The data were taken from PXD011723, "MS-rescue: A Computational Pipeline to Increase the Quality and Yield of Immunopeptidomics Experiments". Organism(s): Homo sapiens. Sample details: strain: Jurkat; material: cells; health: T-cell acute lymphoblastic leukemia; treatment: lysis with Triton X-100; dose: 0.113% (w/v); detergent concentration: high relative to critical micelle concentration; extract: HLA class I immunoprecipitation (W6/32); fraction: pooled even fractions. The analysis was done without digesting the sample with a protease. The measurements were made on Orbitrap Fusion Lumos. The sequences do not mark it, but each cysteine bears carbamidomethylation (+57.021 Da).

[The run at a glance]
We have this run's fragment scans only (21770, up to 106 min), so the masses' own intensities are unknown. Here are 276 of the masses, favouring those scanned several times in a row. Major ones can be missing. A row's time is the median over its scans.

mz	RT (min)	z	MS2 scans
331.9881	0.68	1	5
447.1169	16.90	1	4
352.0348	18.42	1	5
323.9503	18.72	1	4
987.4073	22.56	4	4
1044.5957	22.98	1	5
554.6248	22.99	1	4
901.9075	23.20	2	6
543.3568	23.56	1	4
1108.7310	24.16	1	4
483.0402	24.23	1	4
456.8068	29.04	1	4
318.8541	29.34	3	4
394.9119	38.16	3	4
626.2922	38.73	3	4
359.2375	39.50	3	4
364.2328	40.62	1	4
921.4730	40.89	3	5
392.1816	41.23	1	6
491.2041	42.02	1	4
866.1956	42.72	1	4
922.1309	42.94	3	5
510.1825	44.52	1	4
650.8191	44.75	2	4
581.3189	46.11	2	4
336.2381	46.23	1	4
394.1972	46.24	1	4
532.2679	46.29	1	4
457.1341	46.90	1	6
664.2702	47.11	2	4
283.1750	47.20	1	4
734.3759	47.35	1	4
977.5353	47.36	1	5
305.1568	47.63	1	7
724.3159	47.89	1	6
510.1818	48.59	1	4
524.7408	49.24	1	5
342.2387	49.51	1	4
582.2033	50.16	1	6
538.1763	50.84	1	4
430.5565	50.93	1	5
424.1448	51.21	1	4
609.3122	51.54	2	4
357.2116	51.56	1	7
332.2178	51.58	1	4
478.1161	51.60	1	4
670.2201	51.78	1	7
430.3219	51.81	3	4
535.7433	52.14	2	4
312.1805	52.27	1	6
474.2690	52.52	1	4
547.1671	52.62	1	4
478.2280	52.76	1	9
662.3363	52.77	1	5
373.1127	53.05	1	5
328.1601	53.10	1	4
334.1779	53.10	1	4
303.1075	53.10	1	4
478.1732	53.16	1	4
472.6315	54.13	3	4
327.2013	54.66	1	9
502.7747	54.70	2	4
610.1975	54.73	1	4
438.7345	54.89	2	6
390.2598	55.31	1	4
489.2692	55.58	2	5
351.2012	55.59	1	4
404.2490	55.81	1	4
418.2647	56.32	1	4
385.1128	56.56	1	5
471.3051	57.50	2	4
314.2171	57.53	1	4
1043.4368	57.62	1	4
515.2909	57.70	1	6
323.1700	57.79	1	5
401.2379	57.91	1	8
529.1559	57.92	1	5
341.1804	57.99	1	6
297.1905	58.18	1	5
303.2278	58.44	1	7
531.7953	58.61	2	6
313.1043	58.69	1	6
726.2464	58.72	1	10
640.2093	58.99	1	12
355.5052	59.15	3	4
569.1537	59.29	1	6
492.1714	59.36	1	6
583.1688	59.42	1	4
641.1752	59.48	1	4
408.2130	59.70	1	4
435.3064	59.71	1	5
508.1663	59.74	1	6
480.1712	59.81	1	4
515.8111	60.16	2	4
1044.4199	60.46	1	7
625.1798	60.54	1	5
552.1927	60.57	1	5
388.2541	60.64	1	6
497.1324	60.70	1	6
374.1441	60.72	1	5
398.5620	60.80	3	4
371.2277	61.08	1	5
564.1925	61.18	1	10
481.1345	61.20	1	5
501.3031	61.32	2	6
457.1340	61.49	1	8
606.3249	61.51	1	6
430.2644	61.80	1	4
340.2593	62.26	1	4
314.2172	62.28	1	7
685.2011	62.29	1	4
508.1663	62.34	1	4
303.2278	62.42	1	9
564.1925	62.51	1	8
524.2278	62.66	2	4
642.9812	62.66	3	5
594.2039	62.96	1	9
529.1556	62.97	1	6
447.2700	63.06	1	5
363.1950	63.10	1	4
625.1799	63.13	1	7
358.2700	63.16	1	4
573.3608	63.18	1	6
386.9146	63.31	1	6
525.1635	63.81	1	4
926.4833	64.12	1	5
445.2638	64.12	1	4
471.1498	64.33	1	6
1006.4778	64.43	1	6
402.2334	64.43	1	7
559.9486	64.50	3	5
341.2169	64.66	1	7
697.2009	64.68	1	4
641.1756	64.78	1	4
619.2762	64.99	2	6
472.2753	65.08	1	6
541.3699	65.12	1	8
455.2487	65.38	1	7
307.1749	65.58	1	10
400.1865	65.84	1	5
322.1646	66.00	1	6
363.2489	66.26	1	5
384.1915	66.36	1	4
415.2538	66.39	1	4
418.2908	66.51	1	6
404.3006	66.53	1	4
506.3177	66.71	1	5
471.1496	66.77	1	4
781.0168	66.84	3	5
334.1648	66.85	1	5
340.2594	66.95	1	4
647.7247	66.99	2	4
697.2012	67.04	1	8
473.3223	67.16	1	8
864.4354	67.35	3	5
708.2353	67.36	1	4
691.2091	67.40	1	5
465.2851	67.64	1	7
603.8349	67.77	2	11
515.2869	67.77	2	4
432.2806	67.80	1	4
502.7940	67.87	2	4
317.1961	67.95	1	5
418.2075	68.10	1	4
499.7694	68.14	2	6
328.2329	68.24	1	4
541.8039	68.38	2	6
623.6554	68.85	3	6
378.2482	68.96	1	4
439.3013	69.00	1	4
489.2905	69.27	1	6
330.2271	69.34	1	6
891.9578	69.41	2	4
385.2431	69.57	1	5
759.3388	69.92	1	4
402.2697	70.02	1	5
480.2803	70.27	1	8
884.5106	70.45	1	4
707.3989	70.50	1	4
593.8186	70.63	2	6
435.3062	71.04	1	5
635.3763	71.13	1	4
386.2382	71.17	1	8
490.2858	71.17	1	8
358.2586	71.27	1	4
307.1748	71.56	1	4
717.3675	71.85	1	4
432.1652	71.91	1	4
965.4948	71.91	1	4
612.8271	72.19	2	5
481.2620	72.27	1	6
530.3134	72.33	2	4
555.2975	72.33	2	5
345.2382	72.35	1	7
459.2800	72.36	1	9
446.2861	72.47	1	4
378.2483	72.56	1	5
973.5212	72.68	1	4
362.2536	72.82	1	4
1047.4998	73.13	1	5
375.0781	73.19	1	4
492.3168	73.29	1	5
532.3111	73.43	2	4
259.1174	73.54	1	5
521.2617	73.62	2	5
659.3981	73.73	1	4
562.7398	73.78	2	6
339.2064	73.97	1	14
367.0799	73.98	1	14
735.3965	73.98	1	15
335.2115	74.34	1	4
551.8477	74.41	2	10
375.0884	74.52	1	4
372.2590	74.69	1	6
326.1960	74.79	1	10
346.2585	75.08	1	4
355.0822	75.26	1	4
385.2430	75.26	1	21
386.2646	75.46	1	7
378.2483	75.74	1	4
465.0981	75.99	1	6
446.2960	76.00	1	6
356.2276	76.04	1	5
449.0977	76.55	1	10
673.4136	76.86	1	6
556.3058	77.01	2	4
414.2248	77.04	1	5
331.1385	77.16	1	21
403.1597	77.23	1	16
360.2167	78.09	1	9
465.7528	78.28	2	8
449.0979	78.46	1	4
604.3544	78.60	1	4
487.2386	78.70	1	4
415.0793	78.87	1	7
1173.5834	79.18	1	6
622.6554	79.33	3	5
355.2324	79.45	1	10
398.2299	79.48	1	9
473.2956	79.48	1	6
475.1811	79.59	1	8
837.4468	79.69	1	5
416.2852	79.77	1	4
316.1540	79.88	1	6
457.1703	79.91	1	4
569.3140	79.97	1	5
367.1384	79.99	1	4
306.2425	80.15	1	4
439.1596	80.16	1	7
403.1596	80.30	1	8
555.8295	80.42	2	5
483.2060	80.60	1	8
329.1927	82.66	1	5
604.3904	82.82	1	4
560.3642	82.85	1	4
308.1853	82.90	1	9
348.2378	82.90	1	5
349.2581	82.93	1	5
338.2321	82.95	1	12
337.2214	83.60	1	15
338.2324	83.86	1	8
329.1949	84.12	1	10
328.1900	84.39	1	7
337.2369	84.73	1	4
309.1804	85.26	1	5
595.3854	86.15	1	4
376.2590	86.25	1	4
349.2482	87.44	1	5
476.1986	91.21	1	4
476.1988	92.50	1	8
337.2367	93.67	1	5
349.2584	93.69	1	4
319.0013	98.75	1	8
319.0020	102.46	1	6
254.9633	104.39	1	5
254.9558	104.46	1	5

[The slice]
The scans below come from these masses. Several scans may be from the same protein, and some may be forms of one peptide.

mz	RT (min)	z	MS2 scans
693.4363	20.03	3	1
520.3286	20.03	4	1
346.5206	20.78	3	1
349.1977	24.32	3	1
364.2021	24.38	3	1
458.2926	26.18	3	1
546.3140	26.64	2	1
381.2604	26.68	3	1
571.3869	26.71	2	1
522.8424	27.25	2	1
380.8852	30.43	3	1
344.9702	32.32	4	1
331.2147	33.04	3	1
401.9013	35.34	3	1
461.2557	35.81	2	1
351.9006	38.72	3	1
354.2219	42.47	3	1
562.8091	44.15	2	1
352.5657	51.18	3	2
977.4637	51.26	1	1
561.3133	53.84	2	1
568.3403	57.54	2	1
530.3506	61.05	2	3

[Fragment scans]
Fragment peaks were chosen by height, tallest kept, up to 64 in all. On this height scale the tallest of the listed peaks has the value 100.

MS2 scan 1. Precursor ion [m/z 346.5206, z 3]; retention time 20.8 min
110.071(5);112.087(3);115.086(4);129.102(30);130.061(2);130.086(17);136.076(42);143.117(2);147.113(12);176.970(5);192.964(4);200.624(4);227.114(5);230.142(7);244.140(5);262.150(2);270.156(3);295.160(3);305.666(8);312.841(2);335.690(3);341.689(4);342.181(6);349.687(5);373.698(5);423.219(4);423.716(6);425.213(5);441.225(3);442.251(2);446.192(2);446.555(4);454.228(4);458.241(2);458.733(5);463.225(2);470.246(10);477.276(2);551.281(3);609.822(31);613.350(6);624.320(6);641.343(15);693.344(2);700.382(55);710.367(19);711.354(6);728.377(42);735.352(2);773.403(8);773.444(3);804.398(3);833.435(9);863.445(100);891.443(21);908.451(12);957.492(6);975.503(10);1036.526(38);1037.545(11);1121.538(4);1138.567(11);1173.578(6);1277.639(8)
Peak labels: 147.11: y1, 454.23: y4, 551.28: y5, 441.23: y8++, 244.14: b2, 200.62: b3++, 641.34: b6, 728.38: b7, 891.44: b8, 129.10: y1-H2O, 130.09: y1-NH3, 227.11: b2-NH3, 470.25: b4-NH3, 624.32: b6-NH3, 710.37: b7-H2O, 711.35: b7-NH3, 613.35: a6, 700.38: a7, 863.45: a8, 1037.55: prec, 112.09: R-NH3 immonium, 136.08: Y immonium
Shortlist:
1. RSRSPGSYK	0.99
From: Corepressor interacting with RBPJ 1 (CIR1, Q86X95)

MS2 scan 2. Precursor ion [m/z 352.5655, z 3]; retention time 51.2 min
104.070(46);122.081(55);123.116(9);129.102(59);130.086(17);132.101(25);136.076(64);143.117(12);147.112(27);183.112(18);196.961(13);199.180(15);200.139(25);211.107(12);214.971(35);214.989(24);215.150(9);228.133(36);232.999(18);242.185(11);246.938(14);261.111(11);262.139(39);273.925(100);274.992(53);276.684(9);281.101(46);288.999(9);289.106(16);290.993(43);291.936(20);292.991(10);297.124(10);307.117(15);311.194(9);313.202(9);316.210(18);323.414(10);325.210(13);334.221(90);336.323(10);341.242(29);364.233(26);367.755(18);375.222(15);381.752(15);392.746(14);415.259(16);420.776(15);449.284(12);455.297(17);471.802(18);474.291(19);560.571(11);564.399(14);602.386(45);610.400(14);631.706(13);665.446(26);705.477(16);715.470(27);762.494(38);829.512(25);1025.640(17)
Peak labels: 147.11: y1, 262.14: y2, 375.22: y3, 474.29: y4, 602.39: y5, 715.47: y6, 829.51: y7, 415.26: y7++, 471.80: y8++, 129.10: y1-H2O, 130.09: y1-NH3, 199.18: a2, 455.30: NLKV internal
Shortlist:
1. ILNLKVIDK	0.99
From: Chromobox protein homolog 6 (CBX6, O95503)

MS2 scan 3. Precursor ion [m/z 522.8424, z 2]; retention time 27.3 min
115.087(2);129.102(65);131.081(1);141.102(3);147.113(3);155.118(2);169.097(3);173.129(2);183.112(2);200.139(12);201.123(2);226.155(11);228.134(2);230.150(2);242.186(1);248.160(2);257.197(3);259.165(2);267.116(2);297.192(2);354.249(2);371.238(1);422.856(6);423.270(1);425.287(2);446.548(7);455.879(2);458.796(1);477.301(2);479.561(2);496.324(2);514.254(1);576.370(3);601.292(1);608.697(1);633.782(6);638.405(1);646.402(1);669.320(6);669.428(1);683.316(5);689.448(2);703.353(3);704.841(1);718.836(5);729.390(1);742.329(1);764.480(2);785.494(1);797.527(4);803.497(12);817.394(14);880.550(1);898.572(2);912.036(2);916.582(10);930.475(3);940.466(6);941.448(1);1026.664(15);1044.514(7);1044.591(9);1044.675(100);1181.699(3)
Peak labels: 147.11: y1, 248.16: y2, 477.30: y4, 576.37: y5, 689.45: y6, 803.50: y7, 916.58: y8, 458.80: y8++, 242.19: b2, 669.43: b6, 797.53: b7, 898.57: b8, 129.10: y1-H2O, 230.15: y2-H2O, 785.49: y7-H2O, 226.16: b4-H2O++, 1044.68: prec
Shortlist:
1. KLNLVTKTK	0.99
From: WD repeat-containing protein 20 (WDR20, Q8TBZ3)

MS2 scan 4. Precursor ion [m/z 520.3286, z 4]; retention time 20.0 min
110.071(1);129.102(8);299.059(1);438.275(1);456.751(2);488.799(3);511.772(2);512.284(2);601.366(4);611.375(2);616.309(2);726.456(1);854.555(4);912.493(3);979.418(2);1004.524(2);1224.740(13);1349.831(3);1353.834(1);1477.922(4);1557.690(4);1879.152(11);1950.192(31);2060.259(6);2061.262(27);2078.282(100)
Peak labels: 601.37: y6, 1224.74: y13, 1879.15: y20, 1950.19: y21, 726.46: b8, 854.56: b9, 611.38: b14++, 1349.83: b15, 1477.92: b16, 2078.28: prec
Shortlist:
1. KAGAAKAKKPAGAAKKPKKATG	0.90
From: Histone H1.4 (H1-4, P10412)

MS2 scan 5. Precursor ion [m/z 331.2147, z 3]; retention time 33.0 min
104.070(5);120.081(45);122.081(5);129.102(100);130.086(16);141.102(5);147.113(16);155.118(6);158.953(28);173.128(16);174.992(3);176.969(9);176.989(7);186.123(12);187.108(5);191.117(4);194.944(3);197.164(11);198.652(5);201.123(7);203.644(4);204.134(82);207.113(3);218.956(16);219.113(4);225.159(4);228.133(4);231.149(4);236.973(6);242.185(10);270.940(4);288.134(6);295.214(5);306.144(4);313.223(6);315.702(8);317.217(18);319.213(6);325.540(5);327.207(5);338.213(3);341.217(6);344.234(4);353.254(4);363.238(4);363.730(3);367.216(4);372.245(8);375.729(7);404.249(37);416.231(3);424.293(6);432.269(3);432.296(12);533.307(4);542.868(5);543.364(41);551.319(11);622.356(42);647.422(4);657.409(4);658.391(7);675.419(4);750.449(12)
Peak labels: 147.11: y1, 204.13: y2, 317.22: y3, 404.25: y4, 551.32: y5, 622.36: y6, 750.45: y7, 375.73: y7++, 432.27: y8++, 242.19: b2, 675.42: b6, 338.21: b6++, 129.10: y1-H2O, 130.09: y1-NH3, 186.12: y2-H2O, 187.11: y2-NH3, 533.31: y5-H2O, 367.22: y7-NH3++, 225.16: b2-NH3, 353.25: b3-NH3, 424.29: b4-NH3, 657.41: b6-H2O, 658.39: b6-NH3, 647.42: a6, 325.54: prec-NH3+++, 173.13: SI-CO internal, 191.12: AF-CO internal, 201.12: SI internal, 219.11: AF internal, 288.13: AFS-H2O internal, 306.14: AFS internal, 313.22: LKA internal, 120.08: F immonium
Shortlist:
1. KLKAFSIGK	0.99
From: U2 snRNP-associated SURP motif-containing protein (U2SURP, O15042)

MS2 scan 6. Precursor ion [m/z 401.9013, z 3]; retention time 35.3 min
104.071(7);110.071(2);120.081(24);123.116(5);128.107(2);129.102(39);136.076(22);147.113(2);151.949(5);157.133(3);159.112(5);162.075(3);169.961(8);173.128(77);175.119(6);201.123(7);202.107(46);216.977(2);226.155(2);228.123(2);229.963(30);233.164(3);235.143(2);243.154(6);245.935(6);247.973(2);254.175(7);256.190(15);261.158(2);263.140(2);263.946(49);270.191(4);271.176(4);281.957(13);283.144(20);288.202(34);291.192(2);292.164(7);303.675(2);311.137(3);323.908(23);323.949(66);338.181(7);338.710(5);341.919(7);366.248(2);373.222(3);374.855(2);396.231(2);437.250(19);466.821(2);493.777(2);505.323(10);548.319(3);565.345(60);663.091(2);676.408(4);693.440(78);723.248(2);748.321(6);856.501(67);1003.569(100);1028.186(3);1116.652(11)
Peak labels: 175.12: y1, 338.18: y2, 437.25: y3, 565.35: y4, 693.44: y5, 856.50: y6, 1003.57: y7, 1116.65: y8, 201.12: b2, 548.32: y4-NH3, 676.41: y5-NH3, 338.71: y5-NH3++, 493.78: y7-NH3++, 173.13: a2, 233.16: LF-CO internal, 235.14: VY-CO internal, 261.16: LF internal, 263.14: VY internal, 283.14: FY-CO internal, 292.16: YK internal, 311.14: FY internal, 120.08: F immonium, 136.08: Y immonium
Shortlist:
1. SLFYKKVYR	0.99
From: Retinoblastoma-associated protein (RB1, P06400)

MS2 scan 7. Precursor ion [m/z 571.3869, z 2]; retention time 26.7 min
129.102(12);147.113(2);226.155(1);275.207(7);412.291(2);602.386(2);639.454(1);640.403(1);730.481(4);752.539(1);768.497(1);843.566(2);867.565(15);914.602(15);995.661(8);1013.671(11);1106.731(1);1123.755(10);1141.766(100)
Peak labels: 147.11: y1, 275.21: y2, 602.39: y5, 730.48: y6, 843.57: y7, 914.60: y8, 1013.67: y9, 412.29: b4, 639.45: b6, 752.54: b7, 867.57: b8, 995.66: b9, 129.10: y1-H2O, 1141.77: prec
Shortlist:
1. KVAIKVIDKK	0.99
From: Hormonally up-regulated neu tumor-associated kinase (HUNK, P57058)

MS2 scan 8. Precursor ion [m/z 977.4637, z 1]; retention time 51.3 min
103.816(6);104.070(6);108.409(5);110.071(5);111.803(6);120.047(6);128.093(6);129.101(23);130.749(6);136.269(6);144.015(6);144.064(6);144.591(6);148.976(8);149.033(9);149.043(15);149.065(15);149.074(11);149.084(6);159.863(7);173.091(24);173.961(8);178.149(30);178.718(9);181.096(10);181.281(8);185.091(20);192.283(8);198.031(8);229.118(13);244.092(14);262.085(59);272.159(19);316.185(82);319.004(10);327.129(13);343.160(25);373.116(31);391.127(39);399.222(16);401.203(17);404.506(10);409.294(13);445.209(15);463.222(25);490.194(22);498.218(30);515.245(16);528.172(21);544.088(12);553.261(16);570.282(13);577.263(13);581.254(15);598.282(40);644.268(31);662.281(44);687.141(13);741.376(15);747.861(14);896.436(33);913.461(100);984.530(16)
Peak labels: 316.19: y3, 463.22: y4, 577.26: y5, 173.09: b2, 272.16: b3, 401.20: b4, 515.25: b5, 662.28: b6, 399.22: y4-CH4SO, 445.21: y4-H2O, 741.38: y7-CH4SO, 498.22: b5-NH3, 598.28: b6-CH4SO, 644.27: b6-H2O, 913.46: prec-CH4SO, 343.16: VEN internal, 373.12: ENM[Oxidation]-H2O internal, 391.13: ENM[Oxidation] internal, 490.19: VENM[Oxidation] internal
Shortlist:
1. TAVENM[Oxidation]PSL	0.99
From: Fatty acid synthase (FASN, P49327)

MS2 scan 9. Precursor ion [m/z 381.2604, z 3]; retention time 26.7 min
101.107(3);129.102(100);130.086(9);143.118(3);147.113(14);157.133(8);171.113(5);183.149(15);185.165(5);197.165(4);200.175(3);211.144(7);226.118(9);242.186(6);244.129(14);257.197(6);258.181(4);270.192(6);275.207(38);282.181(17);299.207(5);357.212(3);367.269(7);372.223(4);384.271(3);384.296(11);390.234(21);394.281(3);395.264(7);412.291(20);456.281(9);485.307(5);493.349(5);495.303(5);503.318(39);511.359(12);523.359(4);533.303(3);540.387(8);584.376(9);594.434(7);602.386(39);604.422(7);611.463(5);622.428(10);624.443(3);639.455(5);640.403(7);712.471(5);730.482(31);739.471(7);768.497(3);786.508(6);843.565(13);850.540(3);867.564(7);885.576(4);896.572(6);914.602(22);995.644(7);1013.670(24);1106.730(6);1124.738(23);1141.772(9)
The same neutral mass as scan 7, at another charge and at about the same time. Recurring here: that scan's b8, y1, y2, y5, y6, y7, y8 and y9.
Peak labels: 147.11: y1, 275.21: y2, 390.23: y3, 503.32: y4, 602.39: y5, 730.48: y6, 843.57: y7, 914.60: y8, 1013.67: y9, 299.21: b3, 412.29: b4, 540.39: b5, 639.46: b6, 867.56: b8, 129.10: y1-H2O, 130.09: y1-NH3, 257.20: y2-H2O, 258.18: y2-NH3, 372.22: y3-H2O, 485.31: y4-H2O, 584.38: y5-H2O, 712.47: y6-H2O, 211.14: b2-NH3, 282.18: b3-NH3, 394.28: b4-H2O, 395.26: b4-NH3, 523.36: b5-NH3, 622.43: b6-NH3, 850.54: b8-NH3, 101.11: a1, 200.18: a2, 384.30: a4, 611.46: a6, 1141.77: prec, 143.12: VA-CO internal, 171.11: VA internal, 242.19: IK internal, 244.13: DK internal, 357.21: IDK internal, 456.28: KVID internal
Shortlist:
1. KVAIKVIDKK	0.99
From: Hormonally up-regulated neu tumor-associated kinase (HUNK, P57058)

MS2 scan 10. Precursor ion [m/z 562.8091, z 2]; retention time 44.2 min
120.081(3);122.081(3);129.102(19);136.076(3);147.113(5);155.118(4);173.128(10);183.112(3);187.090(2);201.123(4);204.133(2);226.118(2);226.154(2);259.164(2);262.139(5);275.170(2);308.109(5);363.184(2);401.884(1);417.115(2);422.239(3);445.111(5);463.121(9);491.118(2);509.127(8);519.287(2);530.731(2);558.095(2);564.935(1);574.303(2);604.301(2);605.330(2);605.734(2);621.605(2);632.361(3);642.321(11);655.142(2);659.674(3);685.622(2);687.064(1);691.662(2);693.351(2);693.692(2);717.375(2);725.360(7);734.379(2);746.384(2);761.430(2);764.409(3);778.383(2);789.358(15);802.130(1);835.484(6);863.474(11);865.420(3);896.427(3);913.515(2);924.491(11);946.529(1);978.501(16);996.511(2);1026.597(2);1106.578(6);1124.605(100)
Peak labels: 147.11: y1, 262.14: y2, 605.33: y5, 761.43: y6, 924.49: y7, 519.29: y8++, 201.12: b2, 764.41: b6, 863.47: b7, 978.50: b8, 129.10: y1-H2O, 183.11: b2-H2O, 173.13: a2, 835.48: a7, 1124.61: prec, 120.08: F immonium, 136.08: Y immonium
Shortlist:
1. SIYRPFVDK	0.99
From: Mitogen-activated protein kinase kinase kinase 4 (MAP3K4, Q9Y6R4)

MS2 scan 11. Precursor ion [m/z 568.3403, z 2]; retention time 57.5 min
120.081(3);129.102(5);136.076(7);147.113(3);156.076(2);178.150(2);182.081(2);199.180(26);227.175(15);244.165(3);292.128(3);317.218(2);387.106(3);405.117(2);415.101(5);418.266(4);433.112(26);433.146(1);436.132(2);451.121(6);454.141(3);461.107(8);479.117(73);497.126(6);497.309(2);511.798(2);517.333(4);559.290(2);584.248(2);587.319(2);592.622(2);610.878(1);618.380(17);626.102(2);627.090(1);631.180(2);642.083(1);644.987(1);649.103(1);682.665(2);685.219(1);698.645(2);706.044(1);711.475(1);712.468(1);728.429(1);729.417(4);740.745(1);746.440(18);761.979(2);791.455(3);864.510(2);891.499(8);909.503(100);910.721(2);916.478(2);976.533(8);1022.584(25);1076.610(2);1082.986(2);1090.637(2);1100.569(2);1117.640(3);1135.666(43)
Peak labels: 147.11: y1, 317.22: y3, 418.27: y4, 517.33: y5, 618.38: y6, 746.44: y7, 909.50: y8, 1022.58: y9, 511.80: y9++, 227.18: b2, 129.10: y1-H2O, 728.43: y7-H2O, 729.42: y7-NH3, 891.50: y8-H2O, 199.18: a2, 1135.67: prec, 292.13: YQ internal, 136.08: Y immonium
Shortlist:
1. ILYQTVTGLK	0.99
From: Serine/threonine-protein kinase RIO1 (RIOK1, Q9BRS2)

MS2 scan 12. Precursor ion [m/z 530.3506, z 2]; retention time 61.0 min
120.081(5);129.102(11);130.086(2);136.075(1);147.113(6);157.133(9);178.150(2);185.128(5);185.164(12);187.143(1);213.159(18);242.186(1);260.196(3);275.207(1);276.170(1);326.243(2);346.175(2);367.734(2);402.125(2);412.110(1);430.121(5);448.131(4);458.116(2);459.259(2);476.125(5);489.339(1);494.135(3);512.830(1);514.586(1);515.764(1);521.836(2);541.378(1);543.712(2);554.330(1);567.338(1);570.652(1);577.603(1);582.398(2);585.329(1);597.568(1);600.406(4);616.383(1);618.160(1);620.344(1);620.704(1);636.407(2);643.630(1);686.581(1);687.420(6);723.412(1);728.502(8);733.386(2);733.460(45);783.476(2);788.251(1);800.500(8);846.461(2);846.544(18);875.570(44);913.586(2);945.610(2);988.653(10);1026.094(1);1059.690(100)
Peak labels: 147.11: y1, 260.20: y2, 600.41: y5, 728.50: y6, 875.57: y7, 988.65: y8, 185.13: b2, 687.42: b6, 800.50: b7, 913.59: b8, 129.10: y1-H2O, 130.09: y1-NH3, 242.19: y2-H2O, 783.48: b7-NH3, 157.13: a2, 521.84: prec-NH3++, 1059.69: prec, 120.08: F immonium
Shortlist:
1. ALFKNLLLK	0.99
From: Signal transducer and activator of transcription 6 (STAT6, P42226)

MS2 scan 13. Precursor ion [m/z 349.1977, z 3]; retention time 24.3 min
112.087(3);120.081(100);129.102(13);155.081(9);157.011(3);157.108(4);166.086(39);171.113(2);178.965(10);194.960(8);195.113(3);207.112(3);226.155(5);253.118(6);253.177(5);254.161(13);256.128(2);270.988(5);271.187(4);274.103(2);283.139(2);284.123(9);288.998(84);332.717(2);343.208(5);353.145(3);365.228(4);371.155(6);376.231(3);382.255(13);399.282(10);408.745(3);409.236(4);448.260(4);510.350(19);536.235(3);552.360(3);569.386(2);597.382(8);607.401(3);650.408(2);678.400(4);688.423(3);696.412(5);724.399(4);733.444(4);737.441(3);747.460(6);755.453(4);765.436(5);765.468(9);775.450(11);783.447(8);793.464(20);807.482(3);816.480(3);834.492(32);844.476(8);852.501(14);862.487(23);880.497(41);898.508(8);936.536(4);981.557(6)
Peak labels: 166.09: y1, 226.16: b2, 382.26: b3, 607.40: b5, 880.50: b8, 365.23: b3-NH3, 862.49: b8-H2O, 852.50: a8, 274.10: SEG internal, 112.09: R-NH3 immonium, 120.08: F immonium
Shortlist:
1. KPRPKSEGF	0.40

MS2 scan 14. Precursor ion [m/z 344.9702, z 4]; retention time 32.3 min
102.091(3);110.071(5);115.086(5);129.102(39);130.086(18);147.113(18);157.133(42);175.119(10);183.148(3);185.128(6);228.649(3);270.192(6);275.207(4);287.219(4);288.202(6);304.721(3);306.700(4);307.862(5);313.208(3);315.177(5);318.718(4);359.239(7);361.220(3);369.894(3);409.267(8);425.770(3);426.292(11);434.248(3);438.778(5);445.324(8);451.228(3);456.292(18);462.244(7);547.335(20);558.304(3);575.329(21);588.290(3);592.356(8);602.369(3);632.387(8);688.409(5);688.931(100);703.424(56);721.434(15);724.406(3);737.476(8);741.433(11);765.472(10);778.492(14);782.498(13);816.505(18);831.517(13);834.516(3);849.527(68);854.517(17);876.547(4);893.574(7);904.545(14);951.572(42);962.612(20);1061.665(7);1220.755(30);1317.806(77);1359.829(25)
Peak labels: 175.12: y1, 288.20: y2, 359.24: y3, 456.29: y4, 228.65: y4++, 306.70: y5++, 741.43: y6, 854.52: y7, 951.57: y8, 369.89: y9+++, 1220.76: y10, 270.19: b2, 426.29: b3, 318.72: b5++, 765.47: b6, 307.86: b7+++, 724.41: y6-NH3, 602.37: y10-NH3++, 409.27: b3-NH3, 904.55: b7-NH3, 737.48: a6, 688.93: prec++
Shortlist:
1. RLRPLERPALR	0.99
From: PHD finger protein 20-like protein 1 (PHF20L1, A8MW92)

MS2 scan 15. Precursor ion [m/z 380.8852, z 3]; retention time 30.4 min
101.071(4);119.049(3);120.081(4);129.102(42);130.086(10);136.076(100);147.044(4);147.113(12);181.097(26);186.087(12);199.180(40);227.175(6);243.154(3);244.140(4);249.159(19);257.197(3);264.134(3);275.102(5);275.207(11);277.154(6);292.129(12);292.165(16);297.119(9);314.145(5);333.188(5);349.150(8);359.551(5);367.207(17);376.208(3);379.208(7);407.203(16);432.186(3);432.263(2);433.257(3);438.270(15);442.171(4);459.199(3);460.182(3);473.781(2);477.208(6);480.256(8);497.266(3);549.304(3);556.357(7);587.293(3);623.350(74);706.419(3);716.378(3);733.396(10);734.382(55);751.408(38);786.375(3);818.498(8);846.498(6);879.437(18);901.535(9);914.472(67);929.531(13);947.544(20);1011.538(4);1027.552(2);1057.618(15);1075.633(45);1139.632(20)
Peak labels: 147.11: y1, 275.21: y2, 438.27: y3, 623.35: y5, 751.41: y6, 376.21: y6++, 914.47: y7, 1027.55: y8, 227.18: b2, 129.10: y1-H2O, 130.09: y1-NH3, 257.20: y2-H2O, 549.30: y4-NH3, 734.38: y6-NH3, 199.18: a2, 186.09: QG internal, 249.16: IY-CO internal, 264.13: YQ-CO internal, 277.15: IY internal, 292.13: YQ internal, 292.17: YK internal, 314.15: QGQ internal, 349.15: YQG internal, 477.21: YQGQ internal, 101.07: Q immonium, 136.08: Y immonium
Shortlist:
1. IIYQGQYKK	0.99
From: Integrator complex subunit 10 (INTS10, Q9NVR2)

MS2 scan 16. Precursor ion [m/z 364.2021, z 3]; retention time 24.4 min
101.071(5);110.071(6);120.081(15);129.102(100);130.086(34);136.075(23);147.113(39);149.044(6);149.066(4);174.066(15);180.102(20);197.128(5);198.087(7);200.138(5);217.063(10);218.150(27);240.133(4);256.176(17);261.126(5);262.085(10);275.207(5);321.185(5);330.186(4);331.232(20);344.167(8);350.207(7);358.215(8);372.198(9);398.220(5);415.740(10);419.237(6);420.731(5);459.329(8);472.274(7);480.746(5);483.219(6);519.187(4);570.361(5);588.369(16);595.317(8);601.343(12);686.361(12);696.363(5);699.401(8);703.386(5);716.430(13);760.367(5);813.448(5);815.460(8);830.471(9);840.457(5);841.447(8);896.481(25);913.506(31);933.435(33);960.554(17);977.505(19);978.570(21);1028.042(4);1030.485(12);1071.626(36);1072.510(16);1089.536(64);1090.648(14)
Peak labels: 147.11: y1, 218.15: y2, 331.23: y3, 459.33: y4, 588.37: y5, 716.43: y6, 830.47: y7, 415.74: y7++, 977.51: y8, 261.13: b2, 760.37: b6, 129.10: y1-H2O, 130.09: y1-NH3, 200.14: y2-H2O, 570.36: y5-H2O, 699.40: y6-NH3, 350.21: y6-NH3++, 813.45: y7-NH3, 913.51: y8-CH4SO, 480.75: y8-NH3++, 197.13: b2-CH4SO, 696.36: b6-CH4SO, 519.19: M[Oxidation]NQE internal, 101.07: Q immonium
Shortlist:
1. IM[Oxidation]NQEKLAK	0.99
From: Transcription factor BTF3 (BTF3, P20290)

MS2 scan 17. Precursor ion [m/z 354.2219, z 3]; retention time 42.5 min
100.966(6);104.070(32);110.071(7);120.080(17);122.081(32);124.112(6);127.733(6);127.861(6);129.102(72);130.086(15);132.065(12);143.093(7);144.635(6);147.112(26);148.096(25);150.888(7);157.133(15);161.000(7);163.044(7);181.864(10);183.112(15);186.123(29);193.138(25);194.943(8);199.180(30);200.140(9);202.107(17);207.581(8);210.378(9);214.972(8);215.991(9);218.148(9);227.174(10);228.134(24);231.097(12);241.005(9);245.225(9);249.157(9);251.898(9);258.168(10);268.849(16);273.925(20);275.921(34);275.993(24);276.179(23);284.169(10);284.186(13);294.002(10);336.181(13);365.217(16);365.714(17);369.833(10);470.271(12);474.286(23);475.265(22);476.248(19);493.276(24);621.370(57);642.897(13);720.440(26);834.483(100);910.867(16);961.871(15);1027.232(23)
Peak labels: 147.11: y1, 218.15: y2, 365.22: y3, 183.11: y3++, 493.28: y4, 621.37: y5, 720.44: y6, 834.48: y7, 474.29: y8++, 227.17: b2, 129.10: y1-H2O, 130.09: y1-NH3, 200.14: y2-H2O, 475.27: y4-H2O, 476.25: y4-NH3, 276.18: b5-NH3++, 199.18: a2, 470.27: NVKQ internal, 120.08: F immonium
Shortlist:
1. IINVKQFAK	0.99
From: 26S proteasome regulatory subunit 7 (PSMC2, P35998)

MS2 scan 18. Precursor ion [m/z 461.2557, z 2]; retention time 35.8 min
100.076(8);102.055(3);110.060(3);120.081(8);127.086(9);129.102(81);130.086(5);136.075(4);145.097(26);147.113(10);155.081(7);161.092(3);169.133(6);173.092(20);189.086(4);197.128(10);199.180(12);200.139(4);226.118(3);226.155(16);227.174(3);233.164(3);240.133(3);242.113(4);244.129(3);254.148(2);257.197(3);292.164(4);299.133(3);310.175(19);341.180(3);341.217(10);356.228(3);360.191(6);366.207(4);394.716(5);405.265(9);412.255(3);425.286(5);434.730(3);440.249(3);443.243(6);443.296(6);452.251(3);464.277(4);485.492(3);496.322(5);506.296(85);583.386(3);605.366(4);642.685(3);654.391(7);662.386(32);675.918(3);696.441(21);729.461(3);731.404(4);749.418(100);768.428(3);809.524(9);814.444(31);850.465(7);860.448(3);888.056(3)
Peak labels: 147.11: y1, 310.18: y2, 506.30: y4, 605.37: y5, 662.39: y6, 749.42: y7, 850.47: y8, 173.09: b2, 129.10: y1-H2O, 130.09: y1-NH3, 292.16: y2-H2O, 731.40: y7-H2O, 366.21: y7-H2O++, 155.08: b2-H2O, 242.11: b3-H2O, 299.13: b4-H2O, 145.10: a2, 452.25: prec-H2O++, 161.09: TS-CO internal, 169.13: VP-CO internal, 189.09: TS internal, 197.13: VP internal, 226.12: SGV-H2O internal, 244.13: SGV internal, 254.15: GVP internal, 341.18: SGVP internal, 360.19: PVY internal, 136.08: Y immonium
Shortlist:
1. ATSGVPVYK	0.99
From: Choline transporter-like protein 5 (SLC44A5, Q8NCS7)

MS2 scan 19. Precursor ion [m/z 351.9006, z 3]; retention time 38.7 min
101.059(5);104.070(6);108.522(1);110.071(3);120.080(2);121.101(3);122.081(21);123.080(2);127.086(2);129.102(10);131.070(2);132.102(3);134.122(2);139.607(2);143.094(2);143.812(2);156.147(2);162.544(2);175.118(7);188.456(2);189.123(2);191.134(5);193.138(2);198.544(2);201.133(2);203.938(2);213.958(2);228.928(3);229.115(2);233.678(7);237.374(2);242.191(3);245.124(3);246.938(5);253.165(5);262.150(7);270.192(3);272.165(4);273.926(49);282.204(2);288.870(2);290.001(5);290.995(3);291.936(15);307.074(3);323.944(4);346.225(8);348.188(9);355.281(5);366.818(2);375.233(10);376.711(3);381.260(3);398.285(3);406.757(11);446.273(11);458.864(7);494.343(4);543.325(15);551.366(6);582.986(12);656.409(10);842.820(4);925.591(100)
Peak labels: 175.12: y1, 262.15: y2, 375.23: y3, 446.27: y4, 543.33: y5, 272.17: y5++, 656.41: y6, 406.76: y7++, 925.59: y8, 398.29: b3, 245.12: y2-NH3, 381.26: b3-NH3, 191.13: b3-NH3++, 494.34: b4-NH3, 346.23: prec-NH3+++, 270.19: LR internal
Shortlist:
1. KLRIPAISR	0.99
From: Abnormal spindle-like microcephaly-associated protein (ASPM, Q8IZT6)

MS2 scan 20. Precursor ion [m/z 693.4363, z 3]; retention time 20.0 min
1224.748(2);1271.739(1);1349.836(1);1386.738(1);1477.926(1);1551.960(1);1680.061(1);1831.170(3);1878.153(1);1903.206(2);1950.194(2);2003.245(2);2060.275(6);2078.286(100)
The same neutral mass as scan 4, at another charge and at about the same time. Shared peaks include scan 4's b15, b16, y13 and y21.
Peak labels: 1224.75: y13, 1551.96: y16, 1680.06: y17, 1950.19: y21, 1349.84: b15, 1477.93: b16, 1831.17: b19, 2003.25: b21, 2078.29: prec
Shortlist:
1. KAGAAKAKKPAGAAKKPKKATG	0.90
From: Histone H1.4 (H1-4, P10412)

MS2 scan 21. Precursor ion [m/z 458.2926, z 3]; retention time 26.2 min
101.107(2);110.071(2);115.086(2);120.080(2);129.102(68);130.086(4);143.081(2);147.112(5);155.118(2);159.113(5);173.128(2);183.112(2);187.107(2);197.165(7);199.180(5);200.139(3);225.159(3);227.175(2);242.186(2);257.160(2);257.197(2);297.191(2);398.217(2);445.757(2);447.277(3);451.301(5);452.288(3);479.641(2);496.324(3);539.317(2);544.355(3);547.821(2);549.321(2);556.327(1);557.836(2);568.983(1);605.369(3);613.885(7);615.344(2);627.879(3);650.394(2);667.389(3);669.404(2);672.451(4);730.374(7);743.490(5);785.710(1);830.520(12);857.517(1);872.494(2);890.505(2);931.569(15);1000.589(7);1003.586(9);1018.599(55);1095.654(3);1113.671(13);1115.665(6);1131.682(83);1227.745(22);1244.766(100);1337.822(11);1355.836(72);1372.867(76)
Peak labels: 147.11: y1, 544.36: y4, 672.45: y5, 743.49: y6, 830.52: y7, 931.57: y8, 1018.60: y9, 1131.68: y10, 1244.77: y11, 242.19: b2, 613.89: b11++, 129.10: y1-H2O, 130.09: y1-NH3, 257.16: y2-H2O, 1000.59: y9-H2O, 1113.67: y10-H2O, 557.84: y10-NH3++, 1227.75: y11-NH3, 225.16: b2-NH3, 605.37: b11-NH3++, 101.11: a1, 452.29: prec-H2O+++, 1372.87: prec, 199.18: LL-CO internal, 200.14: AK internal, 227.18: LL internal
Shortlist:
1. KLLSTSAKRIQK	0.99
From: Ubiquitin-conjugating enzyme E2 E1 (UBE2E1, P51965)

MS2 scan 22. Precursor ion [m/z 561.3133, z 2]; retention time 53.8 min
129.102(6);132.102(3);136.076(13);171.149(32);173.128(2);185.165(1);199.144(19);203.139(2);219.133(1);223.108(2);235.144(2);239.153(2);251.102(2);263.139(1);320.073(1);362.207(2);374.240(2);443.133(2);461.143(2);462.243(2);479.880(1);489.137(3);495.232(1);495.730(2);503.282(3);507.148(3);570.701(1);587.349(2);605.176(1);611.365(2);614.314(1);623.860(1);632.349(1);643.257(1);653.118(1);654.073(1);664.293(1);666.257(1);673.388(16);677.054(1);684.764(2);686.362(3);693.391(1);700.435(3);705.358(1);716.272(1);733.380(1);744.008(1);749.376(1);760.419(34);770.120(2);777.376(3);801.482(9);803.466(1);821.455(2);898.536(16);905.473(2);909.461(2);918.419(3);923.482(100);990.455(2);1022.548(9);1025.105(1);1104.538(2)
Peak labels: 374.24: y3, 503.28: y4, 673.39: y6, 760.42: y7, 923.48: y8, 462.24: y8++, 1022.55: y9, 199.14: b2, 362.21: b3, 129.10: y1-H2O, 905.47: y8-H2O, 171.15: a2, 223.11: YS-CO internal, 235.14: VY-CO internal, 251.10: YS internal, 263.14: VY internal, 136.08: Y immonium
Shortlist:
1. VVYSGLENIK	0.99
From: NmrA-like family domain-containing protein 1 (NMRAL1, Q9HBL8)

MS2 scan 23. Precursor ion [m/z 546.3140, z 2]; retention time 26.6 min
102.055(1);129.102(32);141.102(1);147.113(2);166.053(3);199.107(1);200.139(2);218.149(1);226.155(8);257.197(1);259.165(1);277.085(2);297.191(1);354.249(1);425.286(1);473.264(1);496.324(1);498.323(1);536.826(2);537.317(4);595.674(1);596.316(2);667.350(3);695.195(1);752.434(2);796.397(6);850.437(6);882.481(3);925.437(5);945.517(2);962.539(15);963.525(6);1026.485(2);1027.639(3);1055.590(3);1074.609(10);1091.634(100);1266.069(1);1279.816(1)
Peak labels: 147.11: y1, 850.44: y7, 963.53: y8, 945.52: b8, 473.26: b8++, 129.10: y1-H2O, 537.32: prec-H2O++, 102.06: E immonium
Shortlist:
1. KIGQKFNEK	0.65
2. KEM[Oxidation]RVTLAK	0.10
Another sequence also explains some of the peaks.
From: Bromodomain and WD repeat-containing protein 1 (BRWD1, Q9NSI6), if the peptide is right

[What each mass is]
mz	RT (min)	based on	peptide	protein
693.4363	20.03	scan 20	KAGAAKAKKPAGAAKKPKKATG	H1-4
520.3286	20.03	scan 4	KAGAAKAKKPAGAAKKPKKATG	H1-4
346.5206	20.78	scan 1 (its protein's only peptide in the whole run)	RSRSPGSYK	CIR1 (rests on one peptide)
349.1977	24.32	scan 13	KPRPKSEGF (only a guess)	-
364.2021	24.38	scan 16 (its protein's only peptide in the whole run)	IM[Oxidation]NQEKLAK	BTF3 (rests on one peptide)
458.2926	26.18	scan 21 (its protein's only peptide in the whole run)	KLLSTSAKRIQK	UBE2E1 (rests on one peptide)
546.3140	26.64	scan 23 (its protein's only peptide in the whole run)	KIGQKFNEK (uncertain)	BRWD1, if the peptide is right (rests on one peptide)
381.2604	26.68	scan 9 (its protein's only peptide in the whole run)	KVAIKVIDKK	HUNK (rests on one peptide)
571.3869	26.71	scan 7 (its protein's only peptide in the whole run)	KVAIKVIDKK	HUNK (rests on one peptide)
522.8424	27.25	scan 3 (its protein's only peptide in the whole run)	KLNLVTKTK	WDR20 (rests on one peptide)
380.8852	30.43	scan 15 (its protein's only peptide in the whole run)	IIYQGQYKK	INTS10 (rests on one peptide)
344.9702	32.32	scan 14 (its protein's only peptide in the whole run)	RLRPLERPALR	PHF20L1 (rests on one peptide)
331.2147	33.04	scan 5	KLKAFSIGK	U2SURP
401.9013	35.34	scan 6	SLFYKKVYR	RB1
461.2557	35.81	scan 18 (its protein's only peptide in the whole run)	ATSGVPVYK	SLC44A5 (rests on one peptide)
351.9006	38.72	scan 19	KLRIPAISR	ASPM
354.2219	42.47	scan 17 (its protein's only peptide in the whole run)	IINVKQFAK	PSMC2 (rests on one peptide)
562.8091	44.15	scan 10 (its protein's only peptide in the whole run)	SIYRPFVDK	MAP3K4 (rests on one peptide)
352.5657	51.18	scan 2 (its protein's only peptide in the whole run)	ILNLKVIDK	CBX6 (rests on one peptide)
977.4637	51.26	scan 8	TAVENM[Oxidation]PSL	FASN
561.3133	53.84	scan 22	VVYSGLENIK	NMRAL1
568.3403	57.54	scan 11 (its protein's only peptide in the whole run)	ILYQTVTGLK	RIOK1 (rests on one peptide)
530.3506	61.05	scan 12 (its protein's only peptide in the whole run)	ALFKNLLLK	STAT6 (rests on one peptide)